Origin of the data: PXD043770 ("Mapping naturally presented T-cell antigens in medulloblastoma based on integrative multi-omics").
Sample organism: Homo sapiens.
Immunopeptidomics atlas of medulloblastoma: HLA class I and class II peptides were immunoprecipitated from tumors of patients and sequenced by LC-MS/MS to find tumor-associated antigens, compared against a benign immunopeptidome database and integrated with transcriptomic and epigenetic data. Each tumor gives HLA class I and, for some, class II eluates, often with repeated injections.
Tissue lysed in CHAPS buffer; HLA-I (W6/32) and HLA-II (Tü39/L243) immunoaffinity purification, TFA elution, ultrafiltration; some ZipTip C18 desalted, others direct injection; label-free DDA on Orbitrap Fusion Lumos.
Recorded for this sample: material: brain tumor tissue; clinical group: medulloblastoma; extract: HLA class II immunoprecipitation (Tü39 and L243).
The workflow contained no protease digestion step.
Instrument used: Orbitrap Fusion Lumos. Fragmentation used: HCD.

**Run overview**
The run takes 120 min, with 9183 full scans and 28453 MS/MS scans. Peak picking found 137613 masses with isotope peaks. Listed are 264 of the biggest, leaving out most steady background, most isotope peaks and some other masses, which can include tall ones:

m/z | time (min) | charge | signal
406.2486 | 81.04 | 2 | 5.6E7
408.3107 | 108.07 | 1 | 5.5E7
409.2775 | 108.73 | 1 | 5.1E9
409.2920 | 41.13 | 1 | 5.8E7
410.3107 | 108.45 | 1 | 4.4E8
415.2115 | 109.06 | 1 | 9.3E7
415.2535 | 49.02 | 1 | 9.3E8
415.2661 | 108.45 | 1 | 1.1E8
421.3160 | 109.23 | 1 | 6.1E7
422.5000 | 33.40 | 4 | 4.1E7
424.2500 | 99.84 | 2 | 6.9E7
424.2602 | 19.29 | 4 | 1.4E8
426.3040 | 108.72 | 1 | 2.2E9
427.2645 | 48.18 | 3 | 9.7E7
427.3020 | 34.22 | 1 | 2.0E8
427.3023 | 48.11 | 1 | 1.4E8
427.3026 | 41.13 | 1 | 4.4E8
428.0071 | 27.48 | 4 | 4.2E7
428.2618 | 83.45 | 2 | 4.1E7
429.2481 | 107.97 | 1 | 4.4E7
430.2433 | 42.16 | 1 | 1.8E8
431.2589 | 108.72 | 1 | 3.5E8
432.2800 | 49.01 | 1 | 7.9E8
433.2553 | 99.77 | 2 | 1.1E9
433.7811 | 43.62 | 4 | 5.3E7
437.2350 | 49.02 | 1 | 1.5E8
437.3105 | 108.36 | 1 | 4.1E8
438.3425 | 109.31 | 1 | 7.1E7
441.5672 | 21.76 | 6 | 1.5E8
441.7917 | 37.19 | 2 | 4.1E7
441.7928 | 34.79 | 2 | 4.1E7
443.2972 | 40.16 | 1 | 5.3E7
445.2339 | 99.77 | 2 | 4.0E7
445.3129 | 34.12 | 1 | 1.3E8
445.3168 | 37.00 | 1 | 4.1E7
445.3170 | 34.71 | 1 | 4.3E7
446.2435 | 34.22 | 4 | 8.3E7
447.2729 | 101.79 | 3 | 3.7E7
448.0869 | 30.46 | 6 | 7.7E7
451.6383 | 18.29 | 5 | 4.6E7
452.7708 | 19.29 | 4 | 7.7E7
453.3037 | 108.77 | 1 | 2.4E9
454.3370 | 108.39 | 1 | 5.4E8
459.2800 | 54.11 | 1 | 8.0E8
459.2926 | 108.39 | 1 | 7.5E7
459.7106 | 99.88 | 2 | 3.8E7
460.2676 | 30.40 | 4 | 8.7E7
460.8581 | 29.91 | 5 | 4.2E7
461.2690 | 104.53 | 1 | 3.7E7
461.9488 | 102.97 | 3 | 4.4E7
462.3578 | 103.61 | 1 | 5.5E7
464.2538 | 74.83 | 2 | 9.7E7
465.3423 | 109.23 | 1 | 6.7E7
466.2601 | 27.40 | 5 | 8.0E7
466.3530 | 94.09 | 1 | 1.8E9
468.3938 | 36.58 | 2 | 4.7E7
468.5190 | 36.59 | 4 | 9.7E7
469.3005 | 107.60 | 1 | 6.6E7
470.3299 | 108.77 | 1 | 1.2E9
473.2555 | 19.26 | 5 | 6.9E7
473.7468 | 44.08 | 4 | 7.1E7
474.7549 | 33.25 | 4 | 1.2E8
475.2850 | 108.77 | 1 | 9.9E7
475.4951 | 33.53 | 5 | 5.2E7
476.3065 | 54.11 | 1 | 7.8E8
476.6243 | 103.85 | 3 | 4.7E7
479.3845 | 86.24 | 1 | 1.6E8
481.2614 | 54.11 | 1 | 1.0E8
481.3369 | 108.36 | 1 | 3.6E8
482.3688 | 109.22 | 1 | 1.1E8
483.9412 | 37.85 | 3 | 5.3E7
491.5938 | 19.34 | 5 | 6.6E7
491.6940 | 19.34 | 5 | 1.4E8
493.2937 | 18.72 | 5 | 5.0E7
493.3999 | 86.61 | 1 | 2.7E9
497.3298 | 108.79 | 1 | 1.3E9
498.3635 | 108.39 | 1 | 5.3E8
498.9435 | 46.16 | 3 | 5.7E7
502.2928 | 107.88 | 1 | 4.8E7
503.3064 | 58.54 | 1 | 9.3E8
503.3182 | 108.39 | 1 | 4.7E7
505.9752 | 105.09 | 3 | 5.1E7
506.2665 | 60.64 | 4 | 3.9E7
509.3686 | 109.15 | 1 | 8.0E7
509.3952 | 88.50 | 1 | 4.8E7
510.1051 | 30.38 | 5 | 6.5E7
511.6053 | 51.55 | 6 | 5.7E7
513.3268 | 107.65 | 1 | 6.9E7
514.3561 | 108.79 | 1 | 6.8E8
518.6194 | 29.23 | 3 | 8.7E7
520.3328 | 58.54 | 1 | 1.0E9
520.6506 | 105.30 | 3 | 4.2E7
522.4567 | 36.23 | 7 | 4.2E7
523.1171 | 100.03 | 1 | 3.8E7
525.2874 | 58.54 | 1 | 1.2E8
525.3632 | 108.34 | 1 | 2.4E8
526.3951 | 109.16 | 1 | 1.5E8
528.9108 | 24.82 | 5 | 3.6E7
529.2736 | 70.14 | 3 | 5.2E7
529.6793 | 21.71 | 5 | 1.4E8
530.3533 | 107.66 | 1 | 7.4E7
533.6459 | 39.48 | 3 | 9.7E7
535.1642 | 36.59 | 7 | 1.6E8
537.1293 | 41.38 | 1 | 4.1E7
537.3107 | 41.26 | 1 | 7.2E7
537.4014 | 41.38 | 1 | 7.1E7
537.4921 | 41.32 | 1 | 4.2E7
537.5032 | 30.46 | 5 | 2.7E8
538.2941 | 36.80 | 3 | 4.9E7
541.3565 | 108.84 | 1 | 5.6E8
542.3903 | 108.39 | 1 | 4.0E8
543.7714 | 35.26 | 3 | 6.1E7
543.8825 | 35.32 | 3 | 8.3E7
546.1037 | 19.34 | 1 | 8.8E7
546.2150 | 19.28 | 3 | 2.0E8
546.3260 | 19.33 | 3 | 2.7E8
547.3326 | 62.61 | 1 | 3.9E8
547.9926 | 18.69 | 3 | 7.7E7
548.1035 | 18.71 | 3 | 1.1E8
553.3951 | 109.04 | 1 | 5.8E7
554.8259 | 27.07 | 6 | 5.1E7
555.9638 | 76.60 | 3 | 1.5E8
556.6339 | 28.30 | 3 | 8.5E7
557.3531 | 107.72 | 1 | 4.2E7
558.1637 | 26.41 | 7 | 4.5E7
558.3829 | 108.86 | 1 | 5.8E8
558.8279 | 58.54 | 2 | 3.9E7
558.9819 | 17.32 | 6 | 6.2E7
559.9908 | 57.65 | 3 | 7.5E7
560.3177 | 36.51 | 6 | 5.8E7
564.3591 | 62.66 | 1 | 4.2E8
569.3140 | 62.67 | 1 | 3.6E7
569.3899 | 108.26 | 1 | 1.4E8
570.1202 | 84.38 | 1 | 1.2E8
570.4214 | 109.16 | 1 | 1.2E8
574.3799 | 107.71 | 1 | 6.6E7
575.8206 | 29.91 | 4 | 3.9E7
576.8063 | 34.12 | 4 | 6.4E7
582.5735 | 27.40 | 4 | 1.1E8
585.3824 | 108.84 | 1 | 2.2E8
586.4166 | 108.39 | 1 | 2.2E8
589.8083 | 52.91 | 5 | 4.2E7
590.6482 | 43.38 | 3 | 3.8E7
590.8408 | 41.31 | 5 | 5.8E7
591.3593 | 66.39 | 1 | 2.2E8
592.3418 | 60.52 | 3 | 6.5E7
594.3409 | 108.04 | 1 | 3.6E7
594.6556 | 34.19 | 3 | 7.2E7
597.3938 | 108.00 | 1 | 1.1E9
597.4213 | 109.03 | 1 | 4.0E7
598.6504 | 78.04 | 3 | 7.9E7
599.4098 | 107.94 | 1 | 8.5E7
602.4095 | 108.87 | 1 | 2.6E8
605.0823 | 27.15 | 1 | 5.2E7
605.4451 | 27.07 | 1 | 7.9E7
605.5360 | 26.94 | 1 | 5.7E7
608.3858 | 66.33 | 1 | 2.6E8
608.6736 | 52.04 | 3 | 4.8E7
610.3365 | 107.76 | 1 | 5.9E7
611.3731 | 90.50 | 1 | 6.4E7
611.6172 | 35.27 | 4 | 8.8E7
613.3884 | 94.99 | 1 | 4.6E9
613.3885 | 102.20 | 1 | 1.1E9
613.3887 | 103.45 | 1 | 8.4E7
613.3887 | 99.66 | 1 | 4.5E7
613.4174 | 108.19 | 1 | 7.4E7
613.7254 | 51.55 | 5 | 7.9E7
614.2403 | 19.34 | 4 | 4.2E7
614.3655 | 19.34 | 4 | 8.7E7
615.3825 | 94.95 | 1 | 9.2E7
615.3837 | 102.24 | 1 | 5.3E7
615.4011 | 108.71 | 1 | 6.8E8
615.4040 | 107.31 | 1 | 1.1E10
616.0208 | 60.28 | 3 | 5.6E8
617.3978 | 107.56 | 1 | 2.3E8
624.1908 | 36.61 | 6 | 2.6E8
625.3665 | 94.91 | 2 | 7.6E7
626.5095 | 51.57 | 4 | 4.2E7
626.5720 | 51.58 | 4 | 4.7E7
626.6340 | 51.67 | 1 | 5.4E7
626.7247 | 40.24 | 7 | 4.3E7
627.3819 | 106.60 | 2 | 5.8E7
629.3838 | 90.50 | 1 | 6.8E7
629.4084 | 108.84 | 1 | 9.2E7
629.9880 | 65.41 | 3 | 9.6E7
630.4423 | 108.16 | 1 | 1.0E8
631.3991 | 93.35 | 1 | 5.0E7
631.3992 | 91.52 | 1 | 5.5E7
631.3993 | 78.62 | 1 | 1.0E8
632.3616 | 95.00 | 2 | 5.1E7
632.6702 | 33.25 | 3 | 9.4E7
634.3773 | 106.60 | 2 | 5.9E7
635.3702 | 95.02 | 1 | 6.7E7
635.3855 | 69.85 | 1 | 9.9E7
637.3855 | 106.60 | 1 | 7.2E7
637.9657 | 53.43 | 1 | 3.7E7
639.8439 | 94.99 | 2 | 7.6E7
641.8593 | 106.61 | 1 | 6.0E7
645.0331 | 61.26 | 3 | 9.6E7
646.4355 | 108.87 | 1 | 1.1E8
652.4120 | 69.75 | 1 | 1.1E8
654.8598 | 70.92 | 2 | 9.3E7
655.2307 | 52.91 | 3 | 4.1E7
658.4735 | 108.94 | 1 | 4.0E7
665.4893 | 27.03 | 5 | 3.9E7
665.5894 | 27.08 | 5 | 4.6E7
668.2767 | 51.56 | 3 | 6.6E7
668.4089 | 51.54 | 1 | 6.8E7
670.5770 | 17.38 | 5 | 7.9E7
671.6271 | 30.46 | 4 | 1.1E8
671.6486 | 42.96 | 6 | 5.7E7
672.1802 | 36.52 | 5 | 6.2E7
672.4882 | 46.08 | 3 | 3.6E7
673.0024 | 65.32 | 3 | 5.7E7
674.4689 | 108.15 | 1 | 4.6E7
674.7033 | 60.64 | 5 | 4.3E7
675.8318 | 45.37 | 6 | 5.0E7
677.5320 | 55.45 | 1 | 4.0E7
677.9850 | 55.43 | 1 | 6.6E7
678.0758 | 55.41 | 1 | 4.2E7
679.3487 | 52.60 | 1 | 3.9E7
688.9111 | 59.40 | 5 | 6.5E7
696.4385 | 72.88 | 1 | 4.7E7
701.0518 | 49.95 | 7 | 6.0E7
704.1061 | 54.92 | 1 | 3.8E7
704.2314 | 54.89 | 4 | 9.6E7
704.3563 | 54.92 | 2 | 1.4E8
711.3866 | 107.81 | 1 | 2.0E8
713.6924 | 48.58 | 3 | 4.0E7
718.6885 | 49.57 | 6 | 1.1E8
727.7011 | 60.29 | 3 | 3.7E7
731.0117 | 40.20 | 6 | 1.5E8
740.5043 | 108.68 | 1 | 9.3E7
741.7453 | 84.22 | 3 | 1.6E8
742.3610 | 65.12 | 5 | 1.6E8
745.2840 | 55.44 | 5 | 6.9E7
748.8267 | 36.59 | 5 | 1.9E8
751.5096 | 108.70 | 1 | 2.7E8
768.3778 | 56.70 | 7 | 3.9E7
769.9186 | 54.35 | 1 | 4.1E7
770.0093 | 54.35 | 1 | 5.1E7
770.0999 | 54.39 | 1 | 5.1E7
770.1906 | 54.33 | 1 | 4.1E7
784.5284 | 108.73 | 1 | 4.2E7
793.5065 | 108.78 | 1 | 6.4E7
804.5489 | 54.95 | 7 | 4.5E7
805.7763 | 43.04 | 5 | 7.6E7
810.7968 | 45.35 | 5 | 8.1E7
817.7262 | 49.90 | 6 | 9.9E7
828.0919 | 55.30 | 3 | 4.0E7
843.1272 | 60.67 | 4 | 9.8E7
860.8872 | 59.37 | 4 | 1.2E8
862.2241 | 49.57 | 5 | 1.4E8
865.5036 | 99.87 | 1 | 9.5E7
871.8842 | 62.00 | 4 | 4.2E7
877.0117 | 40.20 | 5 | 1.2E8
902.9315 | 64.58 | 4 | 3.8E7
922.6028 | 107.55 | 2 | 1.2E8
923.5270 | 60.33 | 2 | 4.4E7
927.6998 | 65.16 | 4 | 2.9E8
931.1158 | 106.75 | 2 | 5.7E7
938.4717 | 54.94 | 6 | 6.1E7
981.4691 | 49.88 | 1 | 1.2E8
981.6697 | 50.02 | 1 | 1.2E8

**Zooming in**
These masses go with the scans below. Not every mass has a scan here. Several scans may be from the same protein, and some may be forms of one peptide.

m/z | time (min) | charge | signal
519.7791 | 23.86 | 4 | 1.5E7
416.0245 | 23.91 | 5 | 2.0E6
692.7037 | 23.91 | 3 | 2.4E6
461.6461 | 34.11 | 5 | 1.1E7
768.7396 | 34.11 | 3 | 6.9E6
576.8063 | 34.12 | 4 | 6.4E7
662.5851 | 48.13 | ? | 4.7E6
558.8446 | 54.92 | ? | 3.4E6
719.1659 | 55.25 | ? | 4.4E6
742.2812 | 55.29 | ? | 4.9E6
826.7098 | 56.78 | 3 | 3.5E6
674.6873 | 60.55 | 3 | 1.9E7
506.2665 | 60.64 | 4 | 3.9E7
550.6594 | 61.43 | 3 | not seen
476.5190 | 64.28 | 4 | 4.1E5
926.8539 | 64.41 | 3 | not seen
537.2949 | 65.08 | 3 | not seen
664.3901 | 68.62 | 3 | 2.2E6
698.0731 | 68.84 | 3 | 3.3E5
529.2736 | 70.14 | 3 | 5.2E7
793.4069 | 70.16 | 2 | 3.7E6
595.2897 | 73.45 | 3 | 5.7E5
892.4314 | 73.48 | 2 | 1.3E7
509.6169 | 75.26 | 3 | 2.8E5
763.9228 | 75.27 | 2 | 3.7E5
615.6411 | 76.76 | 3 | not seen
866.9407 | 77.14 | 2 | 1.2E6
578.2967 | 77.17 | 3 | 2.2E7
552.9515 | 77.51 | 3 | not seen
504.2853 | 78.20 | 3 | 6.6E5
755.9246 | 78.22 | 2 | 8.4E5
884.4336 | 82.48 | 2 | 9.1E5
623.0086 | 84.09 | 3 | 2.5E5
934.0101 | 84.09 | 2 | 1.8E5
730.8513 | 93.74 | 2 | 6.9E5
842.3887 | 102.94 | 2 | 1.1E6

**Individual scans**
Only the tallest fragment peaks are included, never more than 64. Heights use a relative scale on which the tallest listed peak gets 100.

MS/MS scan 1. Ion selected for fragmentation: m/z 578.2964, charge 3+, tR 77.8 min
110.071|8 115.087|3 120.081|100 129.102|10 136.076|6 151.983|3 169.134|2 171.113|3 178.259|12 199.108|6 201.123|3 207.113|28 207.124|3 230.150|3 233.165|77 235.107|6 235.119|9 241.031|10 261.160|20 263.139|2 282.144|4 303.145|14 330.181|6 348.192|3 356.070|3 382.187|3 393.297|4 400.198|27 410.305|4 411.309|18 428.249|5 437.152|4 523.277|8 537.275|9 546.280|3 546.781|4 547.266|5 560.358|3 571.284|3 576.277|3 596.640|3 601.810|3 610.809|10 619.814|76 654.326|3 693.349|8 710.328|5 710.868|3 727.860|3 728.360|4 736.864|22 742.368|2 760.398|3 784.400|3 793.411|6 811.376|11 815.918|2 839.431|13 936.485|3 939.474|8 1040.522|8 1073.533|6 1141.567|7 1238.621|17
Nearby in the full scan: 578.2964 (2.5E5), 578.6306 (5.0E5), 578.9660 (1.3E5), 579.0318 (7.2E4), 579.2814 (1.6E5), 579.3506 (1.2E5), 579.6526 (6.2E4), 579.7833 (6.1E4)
Matched peaks:
m/z 303.145: y2
m/z 400.198: y3
m/z 547.266: y4
m/z 710.328: y5
m/z 811.376: y6
m/z 939.474: y7
m/z 1040.522: y8
m/z 1141.567: y9
m/z 571.284: y9++
m/z 1238.621: y10
m/z 619.814: y10++
m/z 736.864: y12++
m/z 793.411: y13++
m/z 261.160: b2
m/z 348.192: b3
m/z 784.400: b13++
m/z 382.187: y3-H2O
m/z 610.809: y10-H2O++
m/z 727.860: y12-H2O++
m/z 330.181: b3-H2O
m/z 233.165: a2
m/z 171.113: internal-PT-CO
m/z 199.108: internal-PT
m/z 201.123: internal-LS
m/z 207.113: internal-SF-CO
m/z 207.124: internal-PH-CO
m/z 230.150: internal-TK
m/z 235.107: internal-SF
m/z 235.119: internal-PH
m/z 428.249: internal-PTTK
m/z 110.071: immonium H
m/z 120.081: immonium F
m/z 136.076: immonium Y
m/z 728.360: y12-H2O++ M+1
Interpretation: FLSFPTTKTYFPHF (0.99)

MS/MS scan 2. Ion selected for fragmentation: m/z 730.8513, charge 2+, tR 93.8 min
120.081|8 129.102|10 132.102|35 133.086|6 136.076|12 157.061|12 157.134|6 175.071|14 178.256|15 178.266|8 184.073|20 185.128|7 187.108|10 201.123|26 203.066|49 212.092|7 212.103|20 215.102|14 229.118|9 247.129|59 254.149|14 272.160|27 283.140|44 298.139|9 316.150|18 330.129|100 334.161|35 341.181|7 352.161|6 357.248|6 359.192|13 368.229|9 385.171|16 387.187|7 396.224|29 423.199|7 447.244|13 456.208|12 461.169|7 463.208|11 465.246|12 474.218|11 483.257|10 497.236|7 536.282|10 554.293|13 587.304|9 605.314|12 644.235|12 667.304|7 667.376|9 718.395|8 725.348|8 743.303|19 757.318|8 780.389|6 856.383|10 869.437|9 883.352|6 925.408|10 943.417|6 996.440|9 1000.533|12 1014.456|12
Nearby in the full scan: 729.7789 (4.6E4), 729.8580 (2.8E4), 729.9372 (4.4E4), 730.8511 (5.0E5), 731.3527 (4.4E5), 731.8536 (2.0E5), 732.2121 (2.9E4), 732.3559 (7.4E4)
Matched peaks:
m/z 132.102: y1
m/z 247.129: y2
m/z 334.161: y3
m/z 447.244: y4
m/z 605.314: y6
m/z 718.395: y7
m/z 1000.533: y10
m/z 215.102: b2
m/z 330.129: b3
m/z 461.169: b4
m/z 743.303: b7
m/z 856.383: b8
m/z 943.417: b9
m/z 1014.456: b10
m/z 229.118: y2-H2O
m/z 316.150: y3-H2O
m/z 587.304: y6-H2O
m/z 925.408: b9-H2O
m/z 996.440: b10-H2O
m/z 187.108: a2
m/z 157.134: internal-AL-CO
m/z 175.071: internal-SD-CO
m/z 185.128: internal-AL
m/z 201.123: internal-LS
m/z 203.066: internal-SD
m/z 212.103: internal-PN
m/z 254.149: internal-ALS-H2O
m/z 272.160: internal-ALS
m/z 283.140: internal-PNA
m/z 359.192: internal-SALS
m/z 387.187: internal-ALSD
m/z 396.224: internal-PNAL
m/z 483.257: internal-PNALS
m/z 554.293: internal-PNALSA
Interpretation: VDDMPNALSALSDL (0.99)

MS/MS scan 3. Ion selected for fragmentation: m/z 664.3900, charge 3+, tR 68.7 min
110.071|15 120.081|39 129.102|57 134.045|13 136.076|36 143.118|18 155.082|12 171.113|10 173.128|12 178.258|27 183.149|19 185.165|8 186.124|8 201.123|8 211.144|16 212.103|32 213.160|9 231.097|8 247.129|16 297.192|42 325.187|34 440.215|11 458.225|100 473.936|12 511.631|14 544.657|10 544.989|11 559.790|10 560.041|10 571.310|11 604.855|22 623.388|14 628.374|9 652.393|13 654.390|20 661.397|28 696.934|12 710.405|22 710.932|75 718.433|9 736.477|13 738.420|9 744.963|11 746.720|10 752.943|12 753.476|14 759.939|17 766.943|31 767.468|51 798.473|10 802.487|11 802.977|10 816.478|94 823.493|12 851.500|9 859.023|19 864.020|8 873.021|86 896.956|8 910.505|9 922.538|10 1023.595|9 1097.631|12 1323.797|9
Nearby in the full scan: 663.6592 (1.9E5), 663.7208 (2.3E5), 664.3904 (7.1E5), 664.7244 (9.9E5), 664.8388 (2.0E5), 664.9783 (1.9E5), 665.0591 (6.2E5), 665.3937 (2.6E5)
Matched peaks:
m/z 134.045: y1
m/z 247.129: y2
m/z 458.225: y5
m/z 571.310: y6
m/z 798.473: y16++
m/z 211.144: b2
m/z 325.187: b4
m/z 623.388: b7
m/z 736.477: b8
m/z 851.500: b9
m/z 922.538: b10
m/z 604.855: b13++
m/z 661.397: b14++
m/z 710.932: b15++
m/z 767.468: b16++
m/z 873.021: b19++
m/z 440.215: y5-H2O
m/z 652.393: b14-H2O++
m/z 864.020: b19-H2O++
m/z 183.149: a2
m/z 297.192: a4
m/z 143.118: internal-GI-CO
m/z 155.082: internal-PG
m/z 171.113: internal-GI
m/z 185.165: internal-VI-CO
m/z 186.124: internal-GK
m/z 212.103: internal-PGG
m/z 213.160: internal-VI
Interpretation: IPGGAKVIDATGKLVIPGGID (0.99)

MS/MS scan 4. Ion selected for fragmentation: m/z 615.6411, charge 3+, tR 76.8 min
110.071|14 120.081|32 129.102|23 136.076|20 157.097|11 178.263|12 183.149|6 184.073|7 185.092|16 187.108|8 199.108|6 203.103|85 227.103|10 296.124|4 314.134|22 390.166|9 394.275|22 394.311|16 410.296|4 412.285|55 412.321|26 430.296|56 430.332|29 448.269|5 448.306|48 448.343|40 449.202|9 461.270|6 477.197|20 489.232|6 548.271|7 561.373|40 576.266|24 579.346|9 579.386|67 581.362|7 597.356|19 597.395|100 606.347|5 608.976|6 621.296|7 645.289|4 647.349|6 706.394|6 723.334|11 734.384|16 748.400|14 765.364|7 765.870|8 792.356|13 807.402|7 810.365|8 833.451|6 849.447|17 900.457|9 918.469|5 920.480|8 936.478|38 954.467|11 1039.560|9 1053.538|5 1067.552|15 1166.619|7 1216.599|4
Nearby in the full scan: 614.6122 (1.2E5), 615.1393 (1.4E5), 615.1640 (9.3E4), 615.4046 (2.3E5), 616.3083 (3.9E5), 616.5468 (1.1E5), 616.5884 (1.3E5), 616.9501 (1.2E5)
Matched peaks:
m/z 203.103: y2
m/z 748.400: y6
m/z 849.447: y7
m/z 936.478: y8
m/z 185.092: b2
m/z 314.134: b3
m/z 477.197: b4
m/z 576.266: b5
m/z 723.334: b6
m/z 810.365: b7
m/z 765.364: b13++
m/z 918.469: y8-H2O
m/z 296.124: b3-H2O
m/z 792.356: b7-H2O
m/z 157.097: a2
m/z 449.202: a4
m/z 548.271: a5
m/z 390.166: internal-PEY
m/z 489.232: internal-PEYV
m/z 120.081: immonium F
m/z 136.076: immonium Y
m/z 765.870: b13++ M+1
Interpretation: SPEYVFSVSTFRELPS (0.99)

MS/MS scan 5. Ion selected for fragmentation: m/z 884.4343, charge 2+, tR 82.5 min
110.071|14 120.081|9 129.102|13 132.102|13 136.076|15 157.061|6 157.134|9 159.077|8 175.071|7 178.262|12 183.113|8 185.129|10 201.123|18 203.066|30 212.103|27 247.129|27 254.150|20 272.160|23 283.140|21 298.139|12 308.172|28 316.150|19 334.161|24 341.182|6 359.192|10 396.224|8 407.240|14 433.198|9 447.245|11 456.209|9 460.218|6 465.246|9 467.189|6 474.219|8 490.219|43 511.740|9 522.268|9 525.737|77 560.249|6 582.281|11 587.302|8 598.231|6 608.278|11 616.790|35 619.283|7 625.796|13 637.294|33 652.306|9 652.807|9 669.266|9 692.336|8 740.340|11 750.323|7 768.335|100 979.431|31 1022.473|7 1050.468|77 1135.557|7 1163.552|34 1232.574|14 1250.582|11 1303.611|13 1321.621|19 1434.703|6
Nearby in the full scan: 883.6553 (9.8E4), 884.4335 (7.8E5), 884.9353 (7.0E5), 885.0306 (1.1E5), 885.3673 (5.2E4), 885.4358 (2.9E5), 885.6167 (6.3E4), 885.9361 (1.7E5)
Compared with scan 2, this peptide measures about 307.17 Da heavier. The peaks in common include scan 2's y1, y2, y3 and y4. Shifted by that mass: scan 2's b2 to 522.268 (b5 here), b3 to 637.294 (b6 here), b4 to 768.335 (b7 here), b7 to 1050.468 (b10 here), b8 to 1163.552 (b11 here).
Matched peaks:
m/z 132.102: y1
m/z 247.129: y2
m/z 334.161: y3
m/z 447.245: y4
m/z 308.172: b3
m/z 407.240: b4
m/z 522.268: b5
m/z 637.294: b6
m/z 768.335: b7
m/z 433.198: b8++
m/z 979.431: b9
m/z 490.219: b9++
m/z 1050.468: b10
m/z 525.737: b10++
m/z 1163.552: b11
m/z 582.281: b11++
m/z 1250.582: b12
m/z 625.796: b12++
m/z 1321.621: b13
m/z 1434.703: b14
m/z 316.150: y3-H2O
m/z 587.302: y6-H2O
m/z 619.283: b6-H2O
m/z 750.323: b7-H2O
m/z 1232.574: b12-H2O
m/z 616.790: b12-H2O++
m/z 1303.611: b13-H2O
m/z 652.306: b13-H2O++
m/z 652.807: b13-NH3++
m/z 740.340: a7
m/z 1022.473: a10
m/z 1135.557: a11
m/z 157.134: internal-AL-CO
m/z 159.077: internal-SA
m/z 175.071: internal-SD-CO
m/z 183.113: internal-LS-H2O
m/z 185.129: internal-AL
m/z 201.123: internal-LS
m/z 203.066: internal-SD
m/z 212.103: internal-PN
m/z 254.150: internal-ALS-H2O
m/z 272.160: internal-ALS
m/z 283.140: internal-PNA
m/z 359.192: internal-SALS
m/z 396.224: internal-PNAL
m/z 467.189: internal-HVDD
m/z 110.071: immonium H
Interpretation: VAHVDDMPNALSALSDL (0.99)

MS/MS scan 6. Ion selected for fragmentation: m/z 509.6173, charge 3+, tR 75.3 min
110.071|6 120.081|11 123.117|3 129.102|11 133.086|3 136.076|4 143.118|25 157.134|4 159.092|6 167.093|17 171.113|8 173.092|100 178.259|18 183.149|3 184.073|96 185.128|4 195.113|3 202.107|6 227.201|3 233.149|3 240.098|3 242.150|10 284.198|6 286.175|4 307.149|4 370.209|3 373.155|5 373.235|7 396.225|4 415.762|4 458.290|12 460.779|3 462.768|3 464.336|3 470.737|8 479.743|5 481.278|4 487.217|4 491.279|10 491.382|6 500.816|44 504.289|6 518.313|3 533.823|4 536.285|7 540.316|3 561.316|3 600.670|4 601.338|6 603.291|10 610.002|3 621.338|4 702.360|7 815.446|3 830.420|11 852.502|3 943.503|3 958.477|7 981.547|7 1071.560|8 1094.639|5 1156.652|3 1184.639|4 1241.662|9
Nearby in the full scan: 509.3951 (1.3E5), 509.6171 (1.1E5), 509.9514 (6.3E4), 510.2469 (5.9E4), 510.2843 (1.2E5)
Matched peaks:
m/z 173.092: y2
m/z 286.175: y3
m/z 171.113: b2
m/z 284.198: b3
m/z 540.316: b5
m/z 852.502: b8
m/z 981.547: b9
m/z 491.279: b9++
m/z 1094.639: b10
m/z 1241.662: b11
m/z 621.338: b11++
m/z 143.118: a2
m/z 370.209: internal-IQQ
Interpretation: GIIQQVGRELM(+15.99)IPG (0.99)

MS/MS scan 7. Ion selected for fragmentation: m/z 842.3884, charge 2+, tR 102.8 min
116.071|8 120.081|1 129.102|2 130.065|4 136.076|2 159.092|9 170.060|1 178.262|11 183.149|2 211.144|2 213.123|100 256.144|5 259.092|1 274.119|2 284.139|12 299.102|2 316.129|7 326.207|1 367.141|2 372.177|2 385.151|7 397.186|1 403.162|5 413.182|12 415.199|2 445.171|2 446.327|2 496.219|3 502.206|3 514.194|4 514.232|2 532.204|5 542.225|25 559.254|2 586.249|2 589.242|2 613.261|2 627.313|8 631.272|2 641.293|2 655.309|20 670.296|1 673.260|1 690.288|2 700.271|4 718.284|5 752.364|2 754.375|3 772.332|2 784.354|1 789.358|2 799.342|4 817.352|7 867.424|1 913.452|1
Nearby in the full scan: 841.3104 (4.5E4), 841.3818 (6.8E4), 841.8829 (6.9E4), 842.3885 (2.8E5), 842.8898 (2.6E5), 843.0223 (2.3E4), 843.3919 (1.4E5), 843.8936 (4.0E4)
Matched peaks:
m/z 116.071: y1
m/z 213.123: y2
m/z 326.207: y3
m/z 867.424: y7
m/z 403.162: b3
m/z 532.204: b4
m/z 718.284: b5
m/z 817.352: b6
m/z 752.364: y6-H2O
m/z 385.151: b3-H2O
m/z 514.194: b4-H2O
m/z 700.271: b5-H2O
m/z 799.342: b6-H2O
m/z 690.288: a5
m/z 789.358: a6
m/z 183.149: internal-LP-CO
m/z 211.144: internal-LP
m/z 256.144: internal-PW-CO
m/z 259.092: internal-EE
m/z 274.119: internal-SW
m/z 284.139: internal-PW
m/z 316.129: internal-WE
m/z 372.177: internal-EEL
m/z 397.186: internal-EWV-H2O
m/z 413.182: internal-PWE
m/z 415.199: internal-EWV
m/z 445.171: internal-WEE
m/z 502.206: internal-WEW
m/z 542.225: internal-PWEE
m/z 589.242: internal-SWEW
m/z 655.309: internal-PWEEL
m/z 159.092: immonium W
Interpretation: ESWEWVPWEELPP (0.99)

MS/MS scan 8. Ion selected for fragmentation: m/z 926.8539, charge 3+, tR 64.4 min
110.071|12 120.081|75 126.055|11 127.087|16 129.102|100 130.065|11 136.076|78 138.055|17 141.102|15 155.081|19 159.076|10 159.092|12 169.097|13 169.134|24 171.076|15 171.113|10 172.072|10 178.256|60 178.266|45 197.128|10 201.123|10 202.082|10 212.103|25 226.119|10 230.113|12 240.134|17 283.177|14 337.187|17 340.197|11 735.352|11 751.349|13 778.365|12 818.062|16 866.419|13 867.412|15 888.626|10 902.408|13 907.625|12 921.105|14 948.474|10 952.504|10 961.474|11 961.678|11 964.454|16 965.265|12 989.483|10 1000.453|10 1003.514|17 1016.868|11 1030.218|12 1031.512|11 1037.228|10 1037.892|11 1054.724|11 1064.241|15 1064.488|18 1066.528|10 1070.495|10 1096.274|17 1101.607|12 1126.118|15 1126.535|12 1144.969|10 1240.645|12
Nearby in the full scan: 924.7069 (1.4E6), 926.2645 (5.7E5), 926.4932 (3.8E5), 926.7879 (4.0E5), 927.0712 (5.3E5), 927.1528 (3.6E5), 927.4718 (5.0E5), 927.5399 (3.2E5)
Matched peaks: nothing assigned
Interpretation: unidentified

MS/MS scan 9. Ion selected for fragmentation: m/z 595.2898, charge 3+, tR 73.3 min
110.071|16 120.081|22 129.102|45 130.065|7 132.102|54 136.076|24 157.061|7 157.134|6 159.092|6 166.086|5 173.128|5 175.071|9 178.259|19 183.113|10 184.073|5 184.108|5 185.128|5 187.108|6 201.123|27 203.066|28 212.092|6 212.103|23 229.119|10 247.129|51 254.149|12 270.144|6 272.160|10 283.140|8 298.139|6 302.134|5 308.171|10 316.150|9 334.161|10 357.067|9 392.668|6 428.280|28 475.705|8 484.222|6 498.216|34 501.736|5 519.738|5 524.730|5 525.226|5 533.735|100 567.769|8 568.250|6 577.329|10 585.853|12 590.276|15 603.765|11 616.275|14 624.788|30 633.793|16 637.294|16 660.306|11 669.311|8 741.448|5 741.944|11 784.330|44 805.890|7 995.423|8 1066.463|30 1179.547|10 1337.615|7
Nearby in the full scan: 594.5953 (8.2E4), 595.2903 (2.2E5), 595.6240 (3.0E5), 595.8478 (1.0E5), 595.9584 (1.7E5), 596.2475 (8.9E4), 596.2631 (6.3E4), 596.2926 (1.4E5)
Compared with scan 5, this peptide measures about 15.99 Da heavier. Shared peaks include that scan's b3, b6, y1, y2 and y3. Shifted by that mass, divided by the ion's charge: that scan's b7 to 784.330, b9 to 995.423, b9++ to 498.216, b10 to 1066.463, b10++ to 533.735.
Matched peaks:
m/z 132.102: y1
m/z 247.129: y2
m/z 334.161: y3
m/z 308.171: b3
m/z 637.294: b6
m/z 784.330: b7
m/z 392.668: b7++
m/z 995.423: b9
m/z 498.216: b9++
m/z 1066.463: b10
m/z 533.735: b10++
m/z 1179.547: b11
m/z 590.276: b11++
m/z 633.793: b12++
m/z 1337.615: b13
m/z 669.311: b13++
m/z 229.119: y2-H2O
m/z 316.150: y3-H2O
m/z 524.730: b10-H2O++
m/z 525.226: b10-NH3++
m/z 624.788: b12-H2O++
m/z 660.306: b13-H2O++
m/z 157.134: internal-AL-CO
m/z 173.128: internal-LS-CO
m/z 175.071: internal-SD-CO
m/z 183.113: internal-LS-H2O
m/z 184.108: internal-PN-CO
m/z 185.128: internal-AL
m/z 201.123: internal-LS
m/z 203.066: internal-SD
m/z 212.103: internal-PN
m/z 254.149: internal-ALS-H2O
m/z 272.160: internal-ALS
m/z 283.140: internal-PNA
m/z 110.071: immonium H
Interpretation: VAHVDDM(+15.99)PNALSALSDL (0.99)

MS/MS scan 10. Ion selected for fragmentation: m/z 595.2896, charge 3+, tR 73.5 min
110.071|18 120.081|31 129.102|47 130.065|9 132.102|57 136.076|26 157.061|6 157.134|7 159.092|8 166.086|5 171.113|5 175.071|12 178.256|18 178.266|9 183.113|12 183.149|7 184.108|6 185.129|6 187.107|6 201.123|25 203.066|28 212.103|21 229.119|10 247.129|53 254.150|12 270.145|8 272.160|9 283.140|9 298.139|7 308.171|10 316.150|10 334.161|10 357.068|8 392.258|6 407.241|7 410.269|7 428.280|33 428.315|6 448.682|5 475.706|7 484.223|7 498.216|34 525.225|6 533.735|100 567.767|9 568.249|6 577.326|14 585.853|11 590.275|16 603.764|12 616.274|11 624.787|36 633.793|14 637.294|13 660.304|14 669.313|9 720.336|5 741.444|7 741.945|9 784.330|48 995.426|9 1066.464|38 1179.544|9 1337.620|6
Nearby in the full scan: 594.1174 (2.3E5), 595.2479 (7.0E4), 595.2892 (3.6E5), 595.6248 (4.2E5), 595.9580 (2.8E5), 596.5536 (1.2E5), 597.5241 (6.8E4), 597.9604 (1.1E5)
Same precursor as scan 9 and at about the same time. The peaks in common include scan 9's b11, b11++, b12++, b13, b13++, y1, y2 and y3.
Matched peaks:
m/z 132.102: y1
m/z 247.129: y2
m/z 334.161: y3
m/z 171.113: b2
m/z 308.171: b3
m/z 407.241: b4
m/z 637.294: b6
m/z 784.330: b7
m/z 995.426: b9
m/z 498.216: b9++
m/z 1066.464: b10
m/z 533.735: b10++
m/z 1179.544: b11
m/z 590.275: b11++
m/z 633.793: b12++
m/z 1337.620: b13
m/z 669.313: b13++
m/z 229.119: y2-H2O
m/z 316.150: y3-H2O
m/z 720.336: b7-CH4SO
m/z 525.225: b10-NH3++
m/z 624.787: b12-H2O++
m/z 660.304: b13-H2O++
m/z 157.134: internal-AL-CO
m/z 175.071: internal-SD-CO
m/z 183.113: internal-LS-H2O
m/z 184.108: internal-PN-CO
m/z 185.129: internal-AL
m/z 201.123: internal-LS
m/z 203.066: internal-SD
m/z 212.103: internal-PN
m/z 254.150: internal-ALS-H2O
m/z 272.160: internal-ALS
m/z 283.140: internal-PNA
m/z 110.071: immonium H
Interpretation: VAHVDDM(+15.99)PNALSALSDL (0.99)

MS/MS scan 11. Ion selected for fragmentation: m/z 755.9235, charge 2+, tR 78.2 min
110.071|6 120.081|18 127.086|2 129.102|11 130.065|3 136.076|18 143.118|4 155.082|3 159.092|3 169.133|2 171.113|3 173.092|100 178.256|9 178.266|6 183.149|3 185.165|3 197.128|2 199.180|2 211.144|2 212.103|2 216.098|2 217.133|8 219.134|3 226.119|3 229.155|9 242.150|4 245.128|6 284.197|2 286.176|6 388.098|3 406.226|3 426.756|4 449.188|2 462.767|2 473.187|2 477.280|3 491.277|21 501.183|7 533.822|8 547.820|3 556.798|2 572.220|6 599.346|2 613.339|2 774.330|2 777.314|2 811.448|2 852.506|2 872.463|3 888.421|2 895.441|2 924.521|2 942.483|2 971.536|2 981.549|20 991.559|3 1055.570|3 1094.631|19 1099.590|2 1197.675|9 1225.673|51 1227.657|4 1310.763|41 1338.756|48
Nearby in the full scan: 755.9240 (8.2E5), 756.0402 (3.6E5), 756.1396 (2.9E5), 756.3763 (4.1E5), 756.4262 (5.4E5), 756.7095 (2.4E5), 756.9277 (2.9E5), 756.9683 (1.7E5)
Against scan 6, the neutral mass is about 16.00 Da lighter. Recurring here: scan 6's b2, b3, b8, b9, b9++, b10, y2 and y3. Shifted by that mass, divided by the ion's charge: that scan's b11 to 1225.673, b11++ to 613.339.
Matched peaks:
m/z 173.092: y2
m/z 286.176: y3
m/z 872.463: y8
m/z 971.536: y9
m/z 1099.590: y10
m/z 1227.657: y11
m/z 171.113: b2
m/z 284.197: b3
m/z 852.506: b8
m/z 426.756: b8++
m/z 981.549: b9
m/z 491.277: b9++
m/z 1094.631: b10
m/z 547.820: b10++
m/z 1225.673: b11
m/z 613.339: b11++
m/z 1338.756: b12
m/z 155.082: y2-H2O
m/z 143.118: a2
m/z 1197.675: a11
m/z 1310.763: a12
m/z 183.149: internal-IP-CO
m/z 211.144: internal-IP
m/z 242.150: internal-IQ
Interpretation: GIIQQVGRELMIPG (0.98)

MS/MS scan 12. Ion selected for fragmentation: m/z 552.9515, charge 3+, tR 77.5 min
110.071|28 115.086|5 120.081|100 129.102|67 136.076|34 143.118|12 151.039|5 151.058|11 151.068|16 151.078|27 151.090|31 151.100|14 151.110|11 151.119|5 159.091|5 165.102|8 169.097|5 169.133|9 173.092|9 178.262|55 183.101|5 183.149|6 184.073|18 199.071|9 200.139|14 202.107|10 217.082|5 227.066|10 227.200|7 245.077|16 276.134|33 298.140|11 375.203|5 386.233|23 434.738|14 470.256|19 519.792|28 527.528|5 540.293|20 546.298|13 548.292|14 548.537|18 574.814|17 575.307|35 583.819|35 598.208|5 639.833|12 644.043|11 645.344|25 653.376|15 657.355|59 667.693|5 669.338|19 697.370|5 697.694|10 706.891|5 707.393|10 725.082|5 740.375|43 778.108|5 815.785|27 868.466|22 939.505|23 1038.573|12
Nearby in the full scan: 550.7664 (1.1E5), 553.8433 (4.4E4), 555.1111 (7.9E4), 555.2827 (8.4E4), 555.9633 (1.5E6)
Matched peaks:
m/z 540.293: y4
m/z 669.338: y5
m/z 740.375: y6
m/z 868.466: y7
m/z 434.738: y7++
m/z 939.505: y8
m/z 470.256: y8++
m/z 1038.573: y9
m/z 519.792: y9++
m/z 583.819: y10++
m/z 657.355: y11++
m/z 706.891: y12++
m/z 245.077: b2
m/z 574.814: y10-H2O++
m/z 575.307: y10-NH3++
m/z 227.066: b2-H2O
m/z 217.082: a2
m/z 200.139: internal-AK
m/z 276.134: internal-FQ
m/z 375.203: internal-VFQ
m/z 120.081: immonium F
Interpretation: EDVFQVAKAEFRAF (0.99)

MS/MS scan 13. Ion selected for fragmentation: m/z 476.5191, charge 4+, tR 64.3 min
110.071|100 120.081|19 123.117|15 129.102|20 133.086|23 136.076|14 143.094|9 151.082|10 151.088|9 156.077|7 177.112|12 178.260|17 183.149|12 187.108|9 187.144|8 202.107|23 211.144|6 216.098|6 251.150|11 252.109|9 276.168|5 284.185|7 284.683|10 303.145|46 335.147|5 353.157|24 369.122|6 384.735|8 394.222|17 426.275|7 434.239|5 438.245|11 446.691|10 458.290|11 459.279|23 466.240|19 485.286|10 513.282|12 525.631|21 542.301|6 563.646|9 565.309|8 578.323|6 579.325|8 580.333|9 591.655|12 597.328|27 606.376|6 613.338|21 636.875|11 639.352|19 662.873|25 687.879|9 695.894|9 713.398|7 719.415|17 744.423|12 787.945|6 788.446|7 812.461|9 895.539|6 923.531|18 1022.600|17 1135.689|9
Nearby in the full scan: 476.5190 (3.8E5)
Matched peaks:
m/z 303.145: y2
m/z 513.282: y4
m/z 613.338: y11++
m/z 662.873: y12++
m/z 719.415: y13++
m/z 787.945: y14++
m/z 525.631: y14+++
m/z 563.646: y15+++
m/z 597.328: y16+++
m/z 466.240: b4
m/z 579.325: b5
m/z 639.352: b12++
m/z 695.894: b13++
m/z 744.423: b14++
m/z 187.144: a2
m/z 438.245: a4
m/z 183.149: internal-LP-CO
m/z 211.144: internal-LP
m/z 216.098: internal-TN
m/z 251.150: internal-HL
m/z 252.109: internal-NH
m/z 335.147: internal-TNH-H2O
m/z 353.157: internal-TNH
m/z 110.071: immonium H
m/z 120.081: immonium F
m/z 788.446: y14++ M+1
Interpretation: ITNHLVAIDRSGLPLHF (0.99)

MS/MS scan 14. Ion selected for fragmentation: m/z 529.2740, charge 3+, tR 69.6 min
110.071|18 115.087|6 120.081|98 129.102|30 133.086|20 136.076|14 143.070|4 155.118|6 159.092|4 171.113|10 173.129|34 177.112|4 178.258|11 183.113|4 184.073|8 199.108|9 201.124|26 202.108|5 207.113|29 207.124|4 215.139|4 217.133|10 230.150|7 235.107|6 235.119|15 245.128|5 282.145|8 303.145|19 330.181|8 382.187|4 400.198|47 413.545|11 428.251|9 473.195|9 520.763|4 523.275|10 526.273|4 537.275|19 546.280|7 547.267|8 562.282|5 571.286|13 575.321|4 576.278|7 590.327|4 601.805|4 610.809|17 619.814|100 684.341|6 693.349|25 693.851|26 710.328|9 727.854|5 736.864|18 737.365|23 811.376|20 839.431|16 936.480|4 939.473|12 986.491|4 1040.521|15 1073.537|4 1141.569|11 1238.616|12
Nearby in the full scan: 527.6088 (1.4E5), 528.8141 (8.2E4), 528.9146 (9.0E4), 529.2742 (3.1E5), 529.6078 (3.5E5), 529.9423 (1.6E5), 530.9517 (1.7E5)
Against scan 1, this peptide measures about 147.07 Da lighter. The peaks in common include that scan's y6, y7, y8, y9, y9++, y10, y10++ and y12++. Moved by the same mass: scan 1's b3 to 201.124 (b2 here).
Matched peaks:
m/z 303.145: y2
m/z 400.198: y3
m/z 547.267: y4
m/z 710.328: y5
m/z 811.376: y6
m/z 939.473: y7
m/z 1040.521: y8
m/z 520.763: y8++
m/z 1141.569: y9
m/z 571.286: y9++
m/z 1238.616: y10
m/z 619.814: y10++
m/z 413.545: y10+++
m/z 693.349: y11++
m/z 736.864: y12++
m/z 201.124: b2
m/z 382.187: y3-H2O
m/z 562.282: y9-H2O++
m/z 610.809: y10-H2O++
m/z 684.341: y11-H2O++
m/z 727.854: y12-H2O++
m/z 183.113: b2-H2O
m/z 330.181: b3-H2O
m/z 173.129: a2
m/z 523.275: prec-H2O+++
m/z 171.113: internal-PT-CO
m/z 199.108: internal-PT
m/z 207.113: internal-SF-CO
m/z 207.124: internal-PH-CO
m/z 217.133: internal-FP-CO
m/z 230.150: internal-TK
m/z 235.107: internal-SF
m/z 235.119: internal-PH
m/z 245.128: internal-FP
m/z 428.251: internal-PTTK
m/z 110.071: immonium H
m/z 120.081: immonium F
m/z 136.076: immonium Y
m/z 693.851: y11++ M+1
m/z 737.365: y12++ M+1
Interpretation: LSFPTTKTYFPHF (0.99)

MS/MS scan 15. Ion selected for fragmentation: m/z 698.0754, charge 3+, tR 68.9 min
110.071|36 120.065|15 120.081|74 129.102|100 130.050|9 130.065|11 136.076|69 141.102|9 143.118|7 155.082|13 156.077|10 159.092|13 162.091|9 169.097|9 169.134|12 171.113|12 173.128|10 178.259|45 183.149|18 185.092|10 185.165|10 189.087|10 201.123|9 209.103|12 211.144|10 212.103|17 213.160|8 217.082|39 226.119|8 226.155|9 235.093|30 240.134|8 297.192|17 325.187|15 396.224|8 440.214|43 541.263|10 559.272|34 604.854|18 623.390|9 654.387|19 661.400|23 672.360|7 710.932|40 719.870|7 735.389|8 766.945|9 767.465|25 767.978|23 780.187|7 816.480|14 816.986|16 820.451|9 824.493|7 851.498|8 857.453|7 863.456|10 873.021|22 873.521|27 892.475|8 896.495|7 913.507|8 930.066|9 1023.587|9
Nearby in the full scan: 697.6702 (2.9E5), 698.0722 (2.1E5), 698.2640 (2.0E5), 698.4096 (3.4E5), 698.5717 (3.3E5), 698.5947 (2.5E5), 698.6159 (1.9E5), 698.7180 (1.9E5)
Compared with scan 3, the neutral mass is about 101.06 Da heavier. The peaks in common include that scan's b4, b7, b9, b13++, b14++, b15++, b16++ and b19++. Shifted by that mass: that scan's b10 to 1023.587 (b11 here), y5 to 559.272 (y6 here), y6 to 672.360 (y7 here).
Matched peaks:
m/z 120.065: y1
m/z 235.093: y2
m/z 559.272: y6
m/z 672.360: y7
m/z 211.144: b2
m/z 325.187: b4
m/z 396.224: b5
m/z 623.390: b7
m/z 851.498: b9
m/z 1023.587: b11
m/z 604.854: b13++
m/z 661.400: b14++
m/z 710.932: b15++
m/z 767.465: b16++
m/z 873.021: b19++
m/z 217.082: y2-H2O
m/z 541.263: y6-H2O
m/z 183.149: a2
m/z 297.192: a4
m/z 212.103: internal-PGG
m/z 440.214: internal-PGGID
m/z 873.521: b19++ M+1
Interpretation: IPGGAKVIDATGKLVIPGGIDT (0.99)

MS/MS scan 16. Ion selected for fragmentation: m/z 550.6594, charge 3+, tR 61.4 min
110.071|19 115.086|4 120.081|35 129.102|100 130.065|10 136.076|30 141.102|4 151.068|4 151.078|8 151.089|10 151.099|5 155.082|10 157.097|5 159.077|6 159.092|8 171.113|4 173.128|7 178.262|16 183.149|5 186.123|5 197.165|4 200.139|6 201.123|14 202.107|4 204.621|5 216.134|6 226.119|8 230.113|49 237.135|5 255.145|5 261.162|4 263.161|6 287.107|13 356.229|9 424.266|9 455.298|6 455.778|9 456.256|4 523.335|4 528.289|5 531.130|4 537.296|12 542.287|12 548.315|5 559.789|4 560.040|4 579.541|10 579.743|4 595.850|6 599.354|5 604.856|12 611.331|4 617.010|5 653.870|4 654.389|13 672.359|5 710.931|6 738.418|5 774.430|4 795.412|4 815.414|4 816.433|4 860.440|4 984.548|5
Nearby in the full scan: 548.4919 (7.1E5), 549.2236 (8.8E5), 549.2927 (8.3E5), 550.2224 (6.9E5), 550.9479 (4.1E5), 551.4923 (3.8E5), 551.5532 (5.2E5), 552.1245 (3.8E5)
Matched peaks:
m/z 230.113: y3
m/z 155.082: b2
m/z 738.418: b8
m/z 548.315: b12++
m/z 604.856: b13++
m/z 654.389: b14++
m/z 710.931: b15++
m/z 595.850: b13-H2O++
Interpretation: PGGAKVIDATGKLVIPGG (0.90)

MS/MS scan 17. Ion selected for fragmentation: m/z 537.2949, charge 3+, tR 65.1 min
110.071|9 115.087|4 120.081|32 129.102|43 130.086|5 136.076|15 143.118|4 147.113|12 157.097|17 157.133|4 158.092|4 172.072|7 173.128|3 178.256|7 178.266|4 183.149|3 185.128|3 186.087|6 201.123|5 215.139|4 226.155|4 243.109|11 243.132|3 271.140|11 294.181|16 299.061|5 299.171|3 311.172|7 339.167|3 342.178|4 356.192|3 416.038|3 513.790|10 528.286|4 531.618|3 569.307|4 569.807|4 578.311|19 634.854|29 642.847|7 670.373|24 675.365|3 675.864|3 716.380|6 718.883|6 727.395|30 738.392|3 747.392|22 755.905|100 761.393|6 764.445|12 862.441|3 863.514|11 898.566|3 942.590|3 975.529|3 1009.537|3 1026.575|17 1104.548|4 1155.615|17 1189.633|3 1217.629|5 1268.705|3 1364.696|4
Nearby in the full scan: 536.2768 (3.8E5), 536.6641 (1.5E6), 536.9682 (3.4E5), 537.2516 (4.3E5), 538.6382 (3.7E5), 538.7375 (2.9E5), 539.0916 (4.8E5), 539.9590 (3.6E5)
Matched peaks:
m/z 147.113: y1
m/z 294.181: y2
m/z 764.445: y6
m/z 863.514: y7
m/z 1026.575: y8
m/z 513.790: y8++
m/z 1155.615: y9
m/z 578.311: y9++
m/z 1268.705: y10
m/z 634.854: y10++
m/z 670.373: y11++
m/z 727.395: y12++
m/z 755.905: y13++
m/z 157.097: b2
m/z 271.140: b3
m/z 342.178: b4
m/z 130.086: y1-NH3
m/z 569.307: y9-H2O++
m/z 718.883: y12-NH3++
m/z 747.392: y13-NH3++
m/z 129.102: a2
m/z 531.618: prec-NH3+++
m/z 157.133: internal-AL-CO
m/z 158.092: internal-NA-CO
m/z 172.072: internal-GN
m/z 185.128: internal-AL
m/z 186.087: internal-NA
m/z 215.139: internal-LE-CO
m/z 243.109: internal-GNA
m/z 243.132: internal-LE
m/z 299.171: internal-NAL
m/z 356.192: internal-GNAL
m/z 120.081: immonium F
m/z 136.076: immonium Y
m/z 569.807: y9-H2O++ M+1
Interpretation: VGNALEYVSRNIFK (0.99)

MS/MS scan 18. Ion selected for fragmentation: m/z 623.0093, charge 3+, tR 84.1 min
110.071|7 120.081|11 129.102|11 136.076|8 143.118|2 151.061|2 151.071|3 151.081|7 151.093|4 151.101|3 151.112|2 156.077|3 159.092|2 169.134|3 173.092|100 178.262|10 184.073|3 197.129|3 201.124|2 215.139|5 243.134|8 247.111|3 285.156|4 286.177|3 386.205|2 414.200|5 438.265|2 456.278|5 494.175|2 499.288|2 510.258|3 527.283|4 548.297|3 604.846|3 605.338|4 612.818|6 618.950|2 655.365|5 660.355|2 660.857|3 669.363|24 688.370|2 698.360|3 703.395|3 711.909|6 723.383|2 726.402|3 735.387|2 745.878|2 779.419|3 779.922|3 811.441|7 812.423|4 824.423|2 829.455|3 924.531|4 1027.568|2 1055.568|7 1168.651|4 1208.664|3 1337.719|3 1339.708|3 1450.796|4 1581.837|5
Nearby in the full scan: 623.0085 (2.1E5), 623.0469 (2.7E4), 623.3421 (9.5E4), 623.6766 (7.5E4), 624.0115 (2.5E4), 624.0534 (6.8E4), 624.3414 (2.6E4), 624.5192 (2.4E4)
Against scan 11, this peptide measures about 356.17 Da heavier. Shared peaks include that scan's y2 and y3. Moved by the same mass, divided by the ion's charge: that scan's b2 to 527.283 (b5 here), b8 to 1208.664 (b11 here), b8++ to 604.846 (b11++ here), b9 to 1337.719 (b12 here), b9++ to 669.363 (b12++ here).
Matched peaks:
m/z 173.092: y2
m/z 286.177: y3
m/z 243.134: b2
m/z 414.200: b4
m/z 527.283: b5
m/z 1208.664: b11
m/z 604.846: b11++
m/z 1337.719: b12
m/z 669.363: b12++
m/z 1450.796: b13
m/z 1581.837: b14
m/z 510.258: b5-NH3
m/z 660.355: b12-H2O++
m/z 660.857: b12-NH3++
m/z 215.139: a2
m/z 386.205: a4
m/z 499.288: a5
m/z 285.156: internal-NGI
Interpretation: IENGIIQQVGRELMIPG (0.98)

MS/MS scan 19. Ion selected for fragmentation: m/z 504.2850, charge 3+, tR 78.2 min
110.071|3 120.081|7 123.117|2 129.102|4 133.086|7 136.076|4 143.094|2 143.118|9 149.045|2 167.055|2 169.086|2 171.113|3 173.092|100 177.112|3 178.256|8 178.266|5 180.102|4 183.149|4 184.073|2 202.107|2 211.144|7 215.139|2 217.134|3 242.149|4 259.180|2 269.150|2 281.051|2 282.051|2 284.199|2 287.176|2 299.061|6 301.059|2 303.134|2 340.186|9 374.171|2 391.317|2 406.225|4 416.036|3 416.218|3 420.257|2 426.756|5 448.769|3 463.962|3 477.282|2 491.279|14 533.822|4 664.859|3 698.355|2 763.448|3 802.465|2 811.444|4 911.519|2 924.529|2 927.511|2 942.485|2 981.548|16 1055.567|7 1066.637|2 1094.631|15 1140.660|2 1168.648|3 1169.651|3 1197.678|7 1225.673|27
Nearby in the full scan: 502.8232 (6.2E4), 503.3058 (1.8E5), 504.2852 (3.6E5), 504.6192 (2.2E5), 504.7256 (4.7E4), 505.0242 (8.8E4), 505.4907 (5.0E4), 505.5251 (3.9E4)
The same neutral mass as scan 11, at another charge and at about the same time. Shared peaks include that scan's b2, b3, b8++, b9, b9++, b10, b11 and y2.
Matched peaks:
m/z 173.092: y2
m/z 171.113: b2
m/z 284.199: b3
m/z 426.756: b8++
m/z 981.548: b9
m/z 491.279: b9++
m/z 1094.631: b10
m/z 1225.673: b11
m/z 143.118: a2
m/z 1066.637: a10
m/z 1197.678: a11
m/z 183.149: internal-IP-CO
m/z 211.144: internal-IP
m/z 242.149: internal-IQ
Interpretation: GIIQQVGRELMIPG (0.99)

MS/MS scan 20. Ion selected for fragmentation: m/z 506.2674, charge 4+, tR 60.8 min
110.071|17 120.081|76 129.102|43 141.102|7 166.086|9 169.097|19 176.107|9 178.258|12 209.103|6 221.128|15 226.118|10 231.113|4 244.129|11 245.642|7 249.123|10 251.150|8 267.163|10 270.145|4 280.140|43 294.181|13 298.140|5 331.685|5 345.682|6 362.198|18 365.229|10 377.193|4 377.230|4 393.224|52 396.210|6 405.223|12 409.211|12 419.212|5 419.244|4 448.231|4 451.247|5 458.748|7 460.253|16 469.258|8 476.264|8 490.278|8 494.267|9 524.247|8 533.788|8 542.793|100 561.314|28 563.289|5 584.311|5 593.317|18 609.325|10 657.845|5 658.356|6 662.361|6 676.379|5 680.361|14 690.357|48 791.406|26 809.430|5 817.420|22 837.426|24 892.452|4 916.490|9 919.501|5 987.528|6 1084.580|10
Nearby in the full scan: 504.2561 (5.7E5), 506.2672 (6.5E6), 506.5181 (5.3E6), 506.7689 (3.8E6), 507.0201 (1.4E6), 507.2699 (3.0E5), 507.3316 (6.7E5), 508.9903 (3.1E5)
Matched peaks:
m/z 166.086: y1
m/z 294.181: y2
m/z 409.211: y3
m/z 609.325: y5
m/z 680.361: y6
m/z 817.420: y7
m/z 916.490: y8
m/z 458.748: y8++
m/z 987.528: y9
m/z 494.267: y9++
m/z 1084.580: y10
m/z 542.793: y10++
m/z 362.198: y10+++
m/z 593.317: y11++
m/z 280.140: b3
m/z 393.224: b4
m/z 490.278: b5
m/z 245.642: b5++
m/z 561.314: b6
m/z 690.357: b7
m/z 345.682: b7++
m/z 837.426: b8
m/z 419.212: b8++
m/z 448.231: b13+++
m/z 533.788: y10-H2O++
m/z 584.311: y11-H2O++
m/z 657.845: y12-H2O++
m/z 365.229: a4
m/z 662.361: a7
m/z 809.430: a8
m/z 141.102: internal-PA-CO
m/z 169.097: internal-PA
m/z 209.103: internal-AH
m/z 221.128: internal-FT-CO
m/z 231.113: internal-FT-H2O
m/z 244.129: internal-DK
m/z 249.123: internal-FT
m/z 251.150: internal-HL
m/z 270.145: internal-TPA
m/z 298.140: internal-PAE
m/z 405.223: internal-PAVH
m/z 476.264: internal-PAVHA
m/z 563.289: internal-PAVHAS
m/z 110.071: immonium H
m/z 120.081: immonium F
Interpretation: AAHLPAEFTPAVHASLDKF (0.99)

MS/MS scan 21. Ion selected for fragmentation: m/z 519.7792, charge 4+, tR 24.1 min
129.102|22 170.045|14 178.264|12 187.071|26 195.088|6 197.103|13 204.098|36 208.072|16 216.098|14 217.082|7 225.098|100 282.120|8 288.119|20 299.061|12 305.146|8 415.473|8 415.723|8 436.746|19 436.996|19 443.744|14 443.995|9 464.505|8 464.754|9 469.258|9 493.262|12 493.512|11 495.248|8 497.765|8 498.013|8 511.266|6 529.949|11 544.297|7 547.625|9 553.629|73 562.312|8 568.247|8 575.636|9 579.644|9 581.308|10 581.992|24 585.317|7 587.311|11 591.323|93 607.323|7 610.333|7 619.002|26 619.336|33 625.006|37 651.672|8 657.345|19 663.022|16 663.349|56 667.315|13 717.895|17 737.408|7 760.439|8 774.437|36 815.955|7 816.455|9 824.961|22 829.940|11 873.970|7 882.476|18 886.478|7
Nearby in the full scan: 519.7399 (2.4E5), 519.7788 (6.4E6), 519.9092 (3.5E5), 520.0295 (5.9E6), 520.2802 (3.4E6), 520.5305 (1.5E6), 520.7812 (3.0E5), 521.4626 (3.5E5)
Matched peaks:
m/z 204.098: y2
m/z 305.146: y3
m/z 225.098: b2
m/z 282.120: b3
m/z 568.247: b6
m/z 667.315: b7
m/z 495.248: b10++
m/z 529.949: b16+++
m/z 829.940: b17++
m/z 553.629: b17+++
m/z 886.478: b18++
m/z 591.323: b18+++
m/z 625.006: b19+++
m/z 663.022: b20+++
m/z 187.071: y2-NH3
m/z 288.119: y3-NH3
m/z 197.103: a2
m/z 195.088: internal-HG
m/z 216.098: internal-TN
Interpretation: SHGSAQVKGHGKKVADALTNA (0.99)

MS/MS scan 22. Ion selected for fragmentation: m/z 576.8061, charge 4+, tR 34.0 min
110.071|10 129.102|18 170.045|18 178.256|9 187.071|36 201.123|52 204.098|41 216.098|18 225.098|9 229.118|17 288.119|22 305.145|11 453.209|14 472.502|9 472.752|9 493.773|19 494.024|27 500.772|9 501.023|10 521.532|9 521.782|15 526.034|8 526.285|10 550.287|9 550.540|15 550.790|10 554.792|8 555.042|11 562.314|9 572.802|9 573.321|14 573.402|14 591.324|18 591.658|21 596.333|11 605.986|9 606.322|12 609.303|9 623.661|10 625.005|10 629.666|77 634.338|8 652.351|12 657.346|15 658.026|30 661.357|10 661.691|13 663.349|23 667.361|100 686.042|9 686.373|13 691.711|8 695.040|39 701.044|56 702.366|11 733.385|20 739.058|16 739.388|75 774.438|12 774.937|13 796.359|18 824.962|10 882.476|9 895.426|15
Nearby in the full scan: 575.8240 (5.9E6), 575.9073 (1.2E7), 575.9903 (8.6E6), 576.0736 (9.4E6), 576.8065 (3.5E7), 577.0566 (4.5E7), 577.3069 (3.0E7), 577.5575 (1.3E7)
Relative to scan 21, the neutral mass is about 228.11 Da heavier. Recurring here: that scan's y2 and y3. Shifted by that mass, divided by the ion's charge: scan 21's b2 to 453.209 (b4 here), b6 to 796.359 (b8 here), b7 to 895.426 (b9 here), b10++ to 609.303 (b12++ here), b16+++ to 605.986 (b18+++ here).
Matched peaks:
m/z 204.098: y2
m/z 305.145: y3
m/z 229.118: b2
m/z 453.209: b4
m/z 796.359: b8
m/z 895.426: b9
m/z 609.303: b12++
m/z 605.986: b18+++
m/z 629.666: b19+++
m/z 667.361: b20+++
m/z 701.044: b21+++
m/z 739.058: b22+++
m/z 187.071: y2-NH3
m/z 288.119: y3-NH3
m/z 201.123: a2
m/z 216.098: internal-TN
m/z 225.098: internal-SH
m/z 110.071: immonium H
m/z 606.322: b18+++ M+1
Interpretation: DLSHGSAQVKGHGKKVADALTNA (0.90)

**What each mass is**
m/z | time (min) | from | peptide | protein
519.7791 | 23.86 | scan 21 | SHGSAQVKGHGKKVADALTNA | HBA1 (or a close relative)
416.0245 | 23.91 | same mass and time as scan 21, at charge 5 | SHGSAQVKGHGKKVADALTNA | HBA1 (or a close relative)
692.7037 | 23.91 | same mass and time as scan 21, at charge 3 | SHGSAQVKGHGKKVADALTNA | HBA1 (or a close relative)
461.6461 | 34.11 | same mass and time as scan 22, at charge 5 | DLSHGSAQVKGHGKKVADALTNA | HBA1 (or a close relative)
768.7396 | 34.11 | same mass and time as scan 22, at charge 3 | DLSHGSAQVKGHGKKVADALTNA | HBA1 (or a close relative)
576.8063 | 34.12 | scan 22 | DLSHGSAQVKGHGKKVADALTNA | HBA1 (or a close relative)
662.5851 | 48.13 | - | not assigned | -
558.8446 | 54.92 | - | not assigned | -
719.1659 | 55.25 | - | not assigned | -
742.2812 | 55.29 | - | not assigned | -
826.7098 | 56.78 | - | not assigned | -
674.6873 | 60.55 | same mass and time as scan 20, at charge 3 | AAHLPAEFTPAVHASLDKF | HBA1 (or a close relative)
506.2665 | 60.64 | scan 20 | AAHLPAEFTPAVHASLDKF | HBA1 (or a close relative)
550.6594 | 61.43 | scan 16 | PGGAKVIDATGKLVIPGG | DPYSL5
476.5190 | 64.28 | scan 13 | ITNHLVAIDRSGLPLHF | MPEG1
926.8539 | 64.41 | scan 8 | not assigned | -
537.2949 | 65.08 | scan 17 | VGNALEYVSRNIFK | COL6A3
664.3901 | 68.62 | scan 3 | IPGGAKVIDATGKLVIPGGID | DPYSL5
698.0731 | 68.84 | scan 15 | IPGGAKVIDATGKLVIPGGIDT | DPYSL5
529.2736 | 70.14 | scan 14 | LSFPTTKTYFPHF | HBA1 (or a close relative)
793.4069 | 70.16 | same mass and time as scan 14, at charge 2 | LSFPTTKTYFPHF | HBA1 (or a close relative)
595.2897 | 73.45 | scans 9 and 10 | VAHVDDM(+15.99)PNALSALSDL | HBA1 (or a close relative)
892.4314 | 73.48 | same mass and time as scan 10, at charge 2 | VAHVDDM(+15.99)PNALSALSDL | HBA1 (or a close relative)
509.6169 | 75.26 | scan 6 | GIIQQVGRELM(+15.99)IPG | DPYSL5
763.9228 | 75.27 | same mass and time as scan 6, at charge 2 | GIIQQVGRELM(+15.99)IPG | DPYSL5
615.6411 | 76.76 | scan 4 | SPEYVFSVSTFRELPS | COL6A3
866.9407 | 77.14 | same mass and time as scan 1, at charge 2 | FLSFPTTKTYFPHF | HBA1 (or a close relative)
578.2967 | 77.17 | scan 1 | FLSFPTTKTYFPHF | HBA1 (or a close relative)
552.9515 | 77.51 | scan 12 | EDVFQVAKAEFRAF | MPEG1
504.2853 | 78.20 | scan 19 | GIIQQVGRELMIPG | DPYSL5
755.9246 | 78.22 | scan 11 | GIIQQVGRELMIPG | DPYSL5
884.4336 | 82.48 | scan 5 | VAHVDDMPNALSALSDL | HBA1 (or a close relative)
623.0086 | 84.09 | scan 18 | IENGIIQQVGRELMIPG | DPYSL5
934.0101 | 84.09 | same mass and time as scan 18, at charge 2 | IENGIIQQVGRELMIPG | DPYSL5
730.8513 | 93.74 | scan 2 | VDDMPNALSALSDL | HBA1 (or a close relative)
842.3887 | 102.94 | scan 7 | ESWEWVPWEELPP | NUDT15

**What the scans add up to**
- Scans 1, 2, 5, 9, 10, 14, 20, 21 and 22: 7 peptides of Hemoglobin subunit alpha (HBA1, P69905). These scans cover residues 34-87 and 111-129 of its 142 residues.
- Scans 3, 6, 11, 15, 16, 18 and 19: 5 peptides of Dihydropyrimidinase-related protein 5 (DPYSL5, Q9BPU6). These scans cover residues 30-65 of its 564 residues.
- Scans 4 and 17: 2 peptides of Collagen alpha-3(VI) chain (COL6A3, P12111). These scans cover residues 1312-1325 and 1384-1399 of its 3177 residues.
- Scans 12 and 13: 2 peptides of Macrophage-expressed gene 1 protein (MPEG1, Q2M385). These scans cover residues 296-312 and 450-463 of its 716 residues.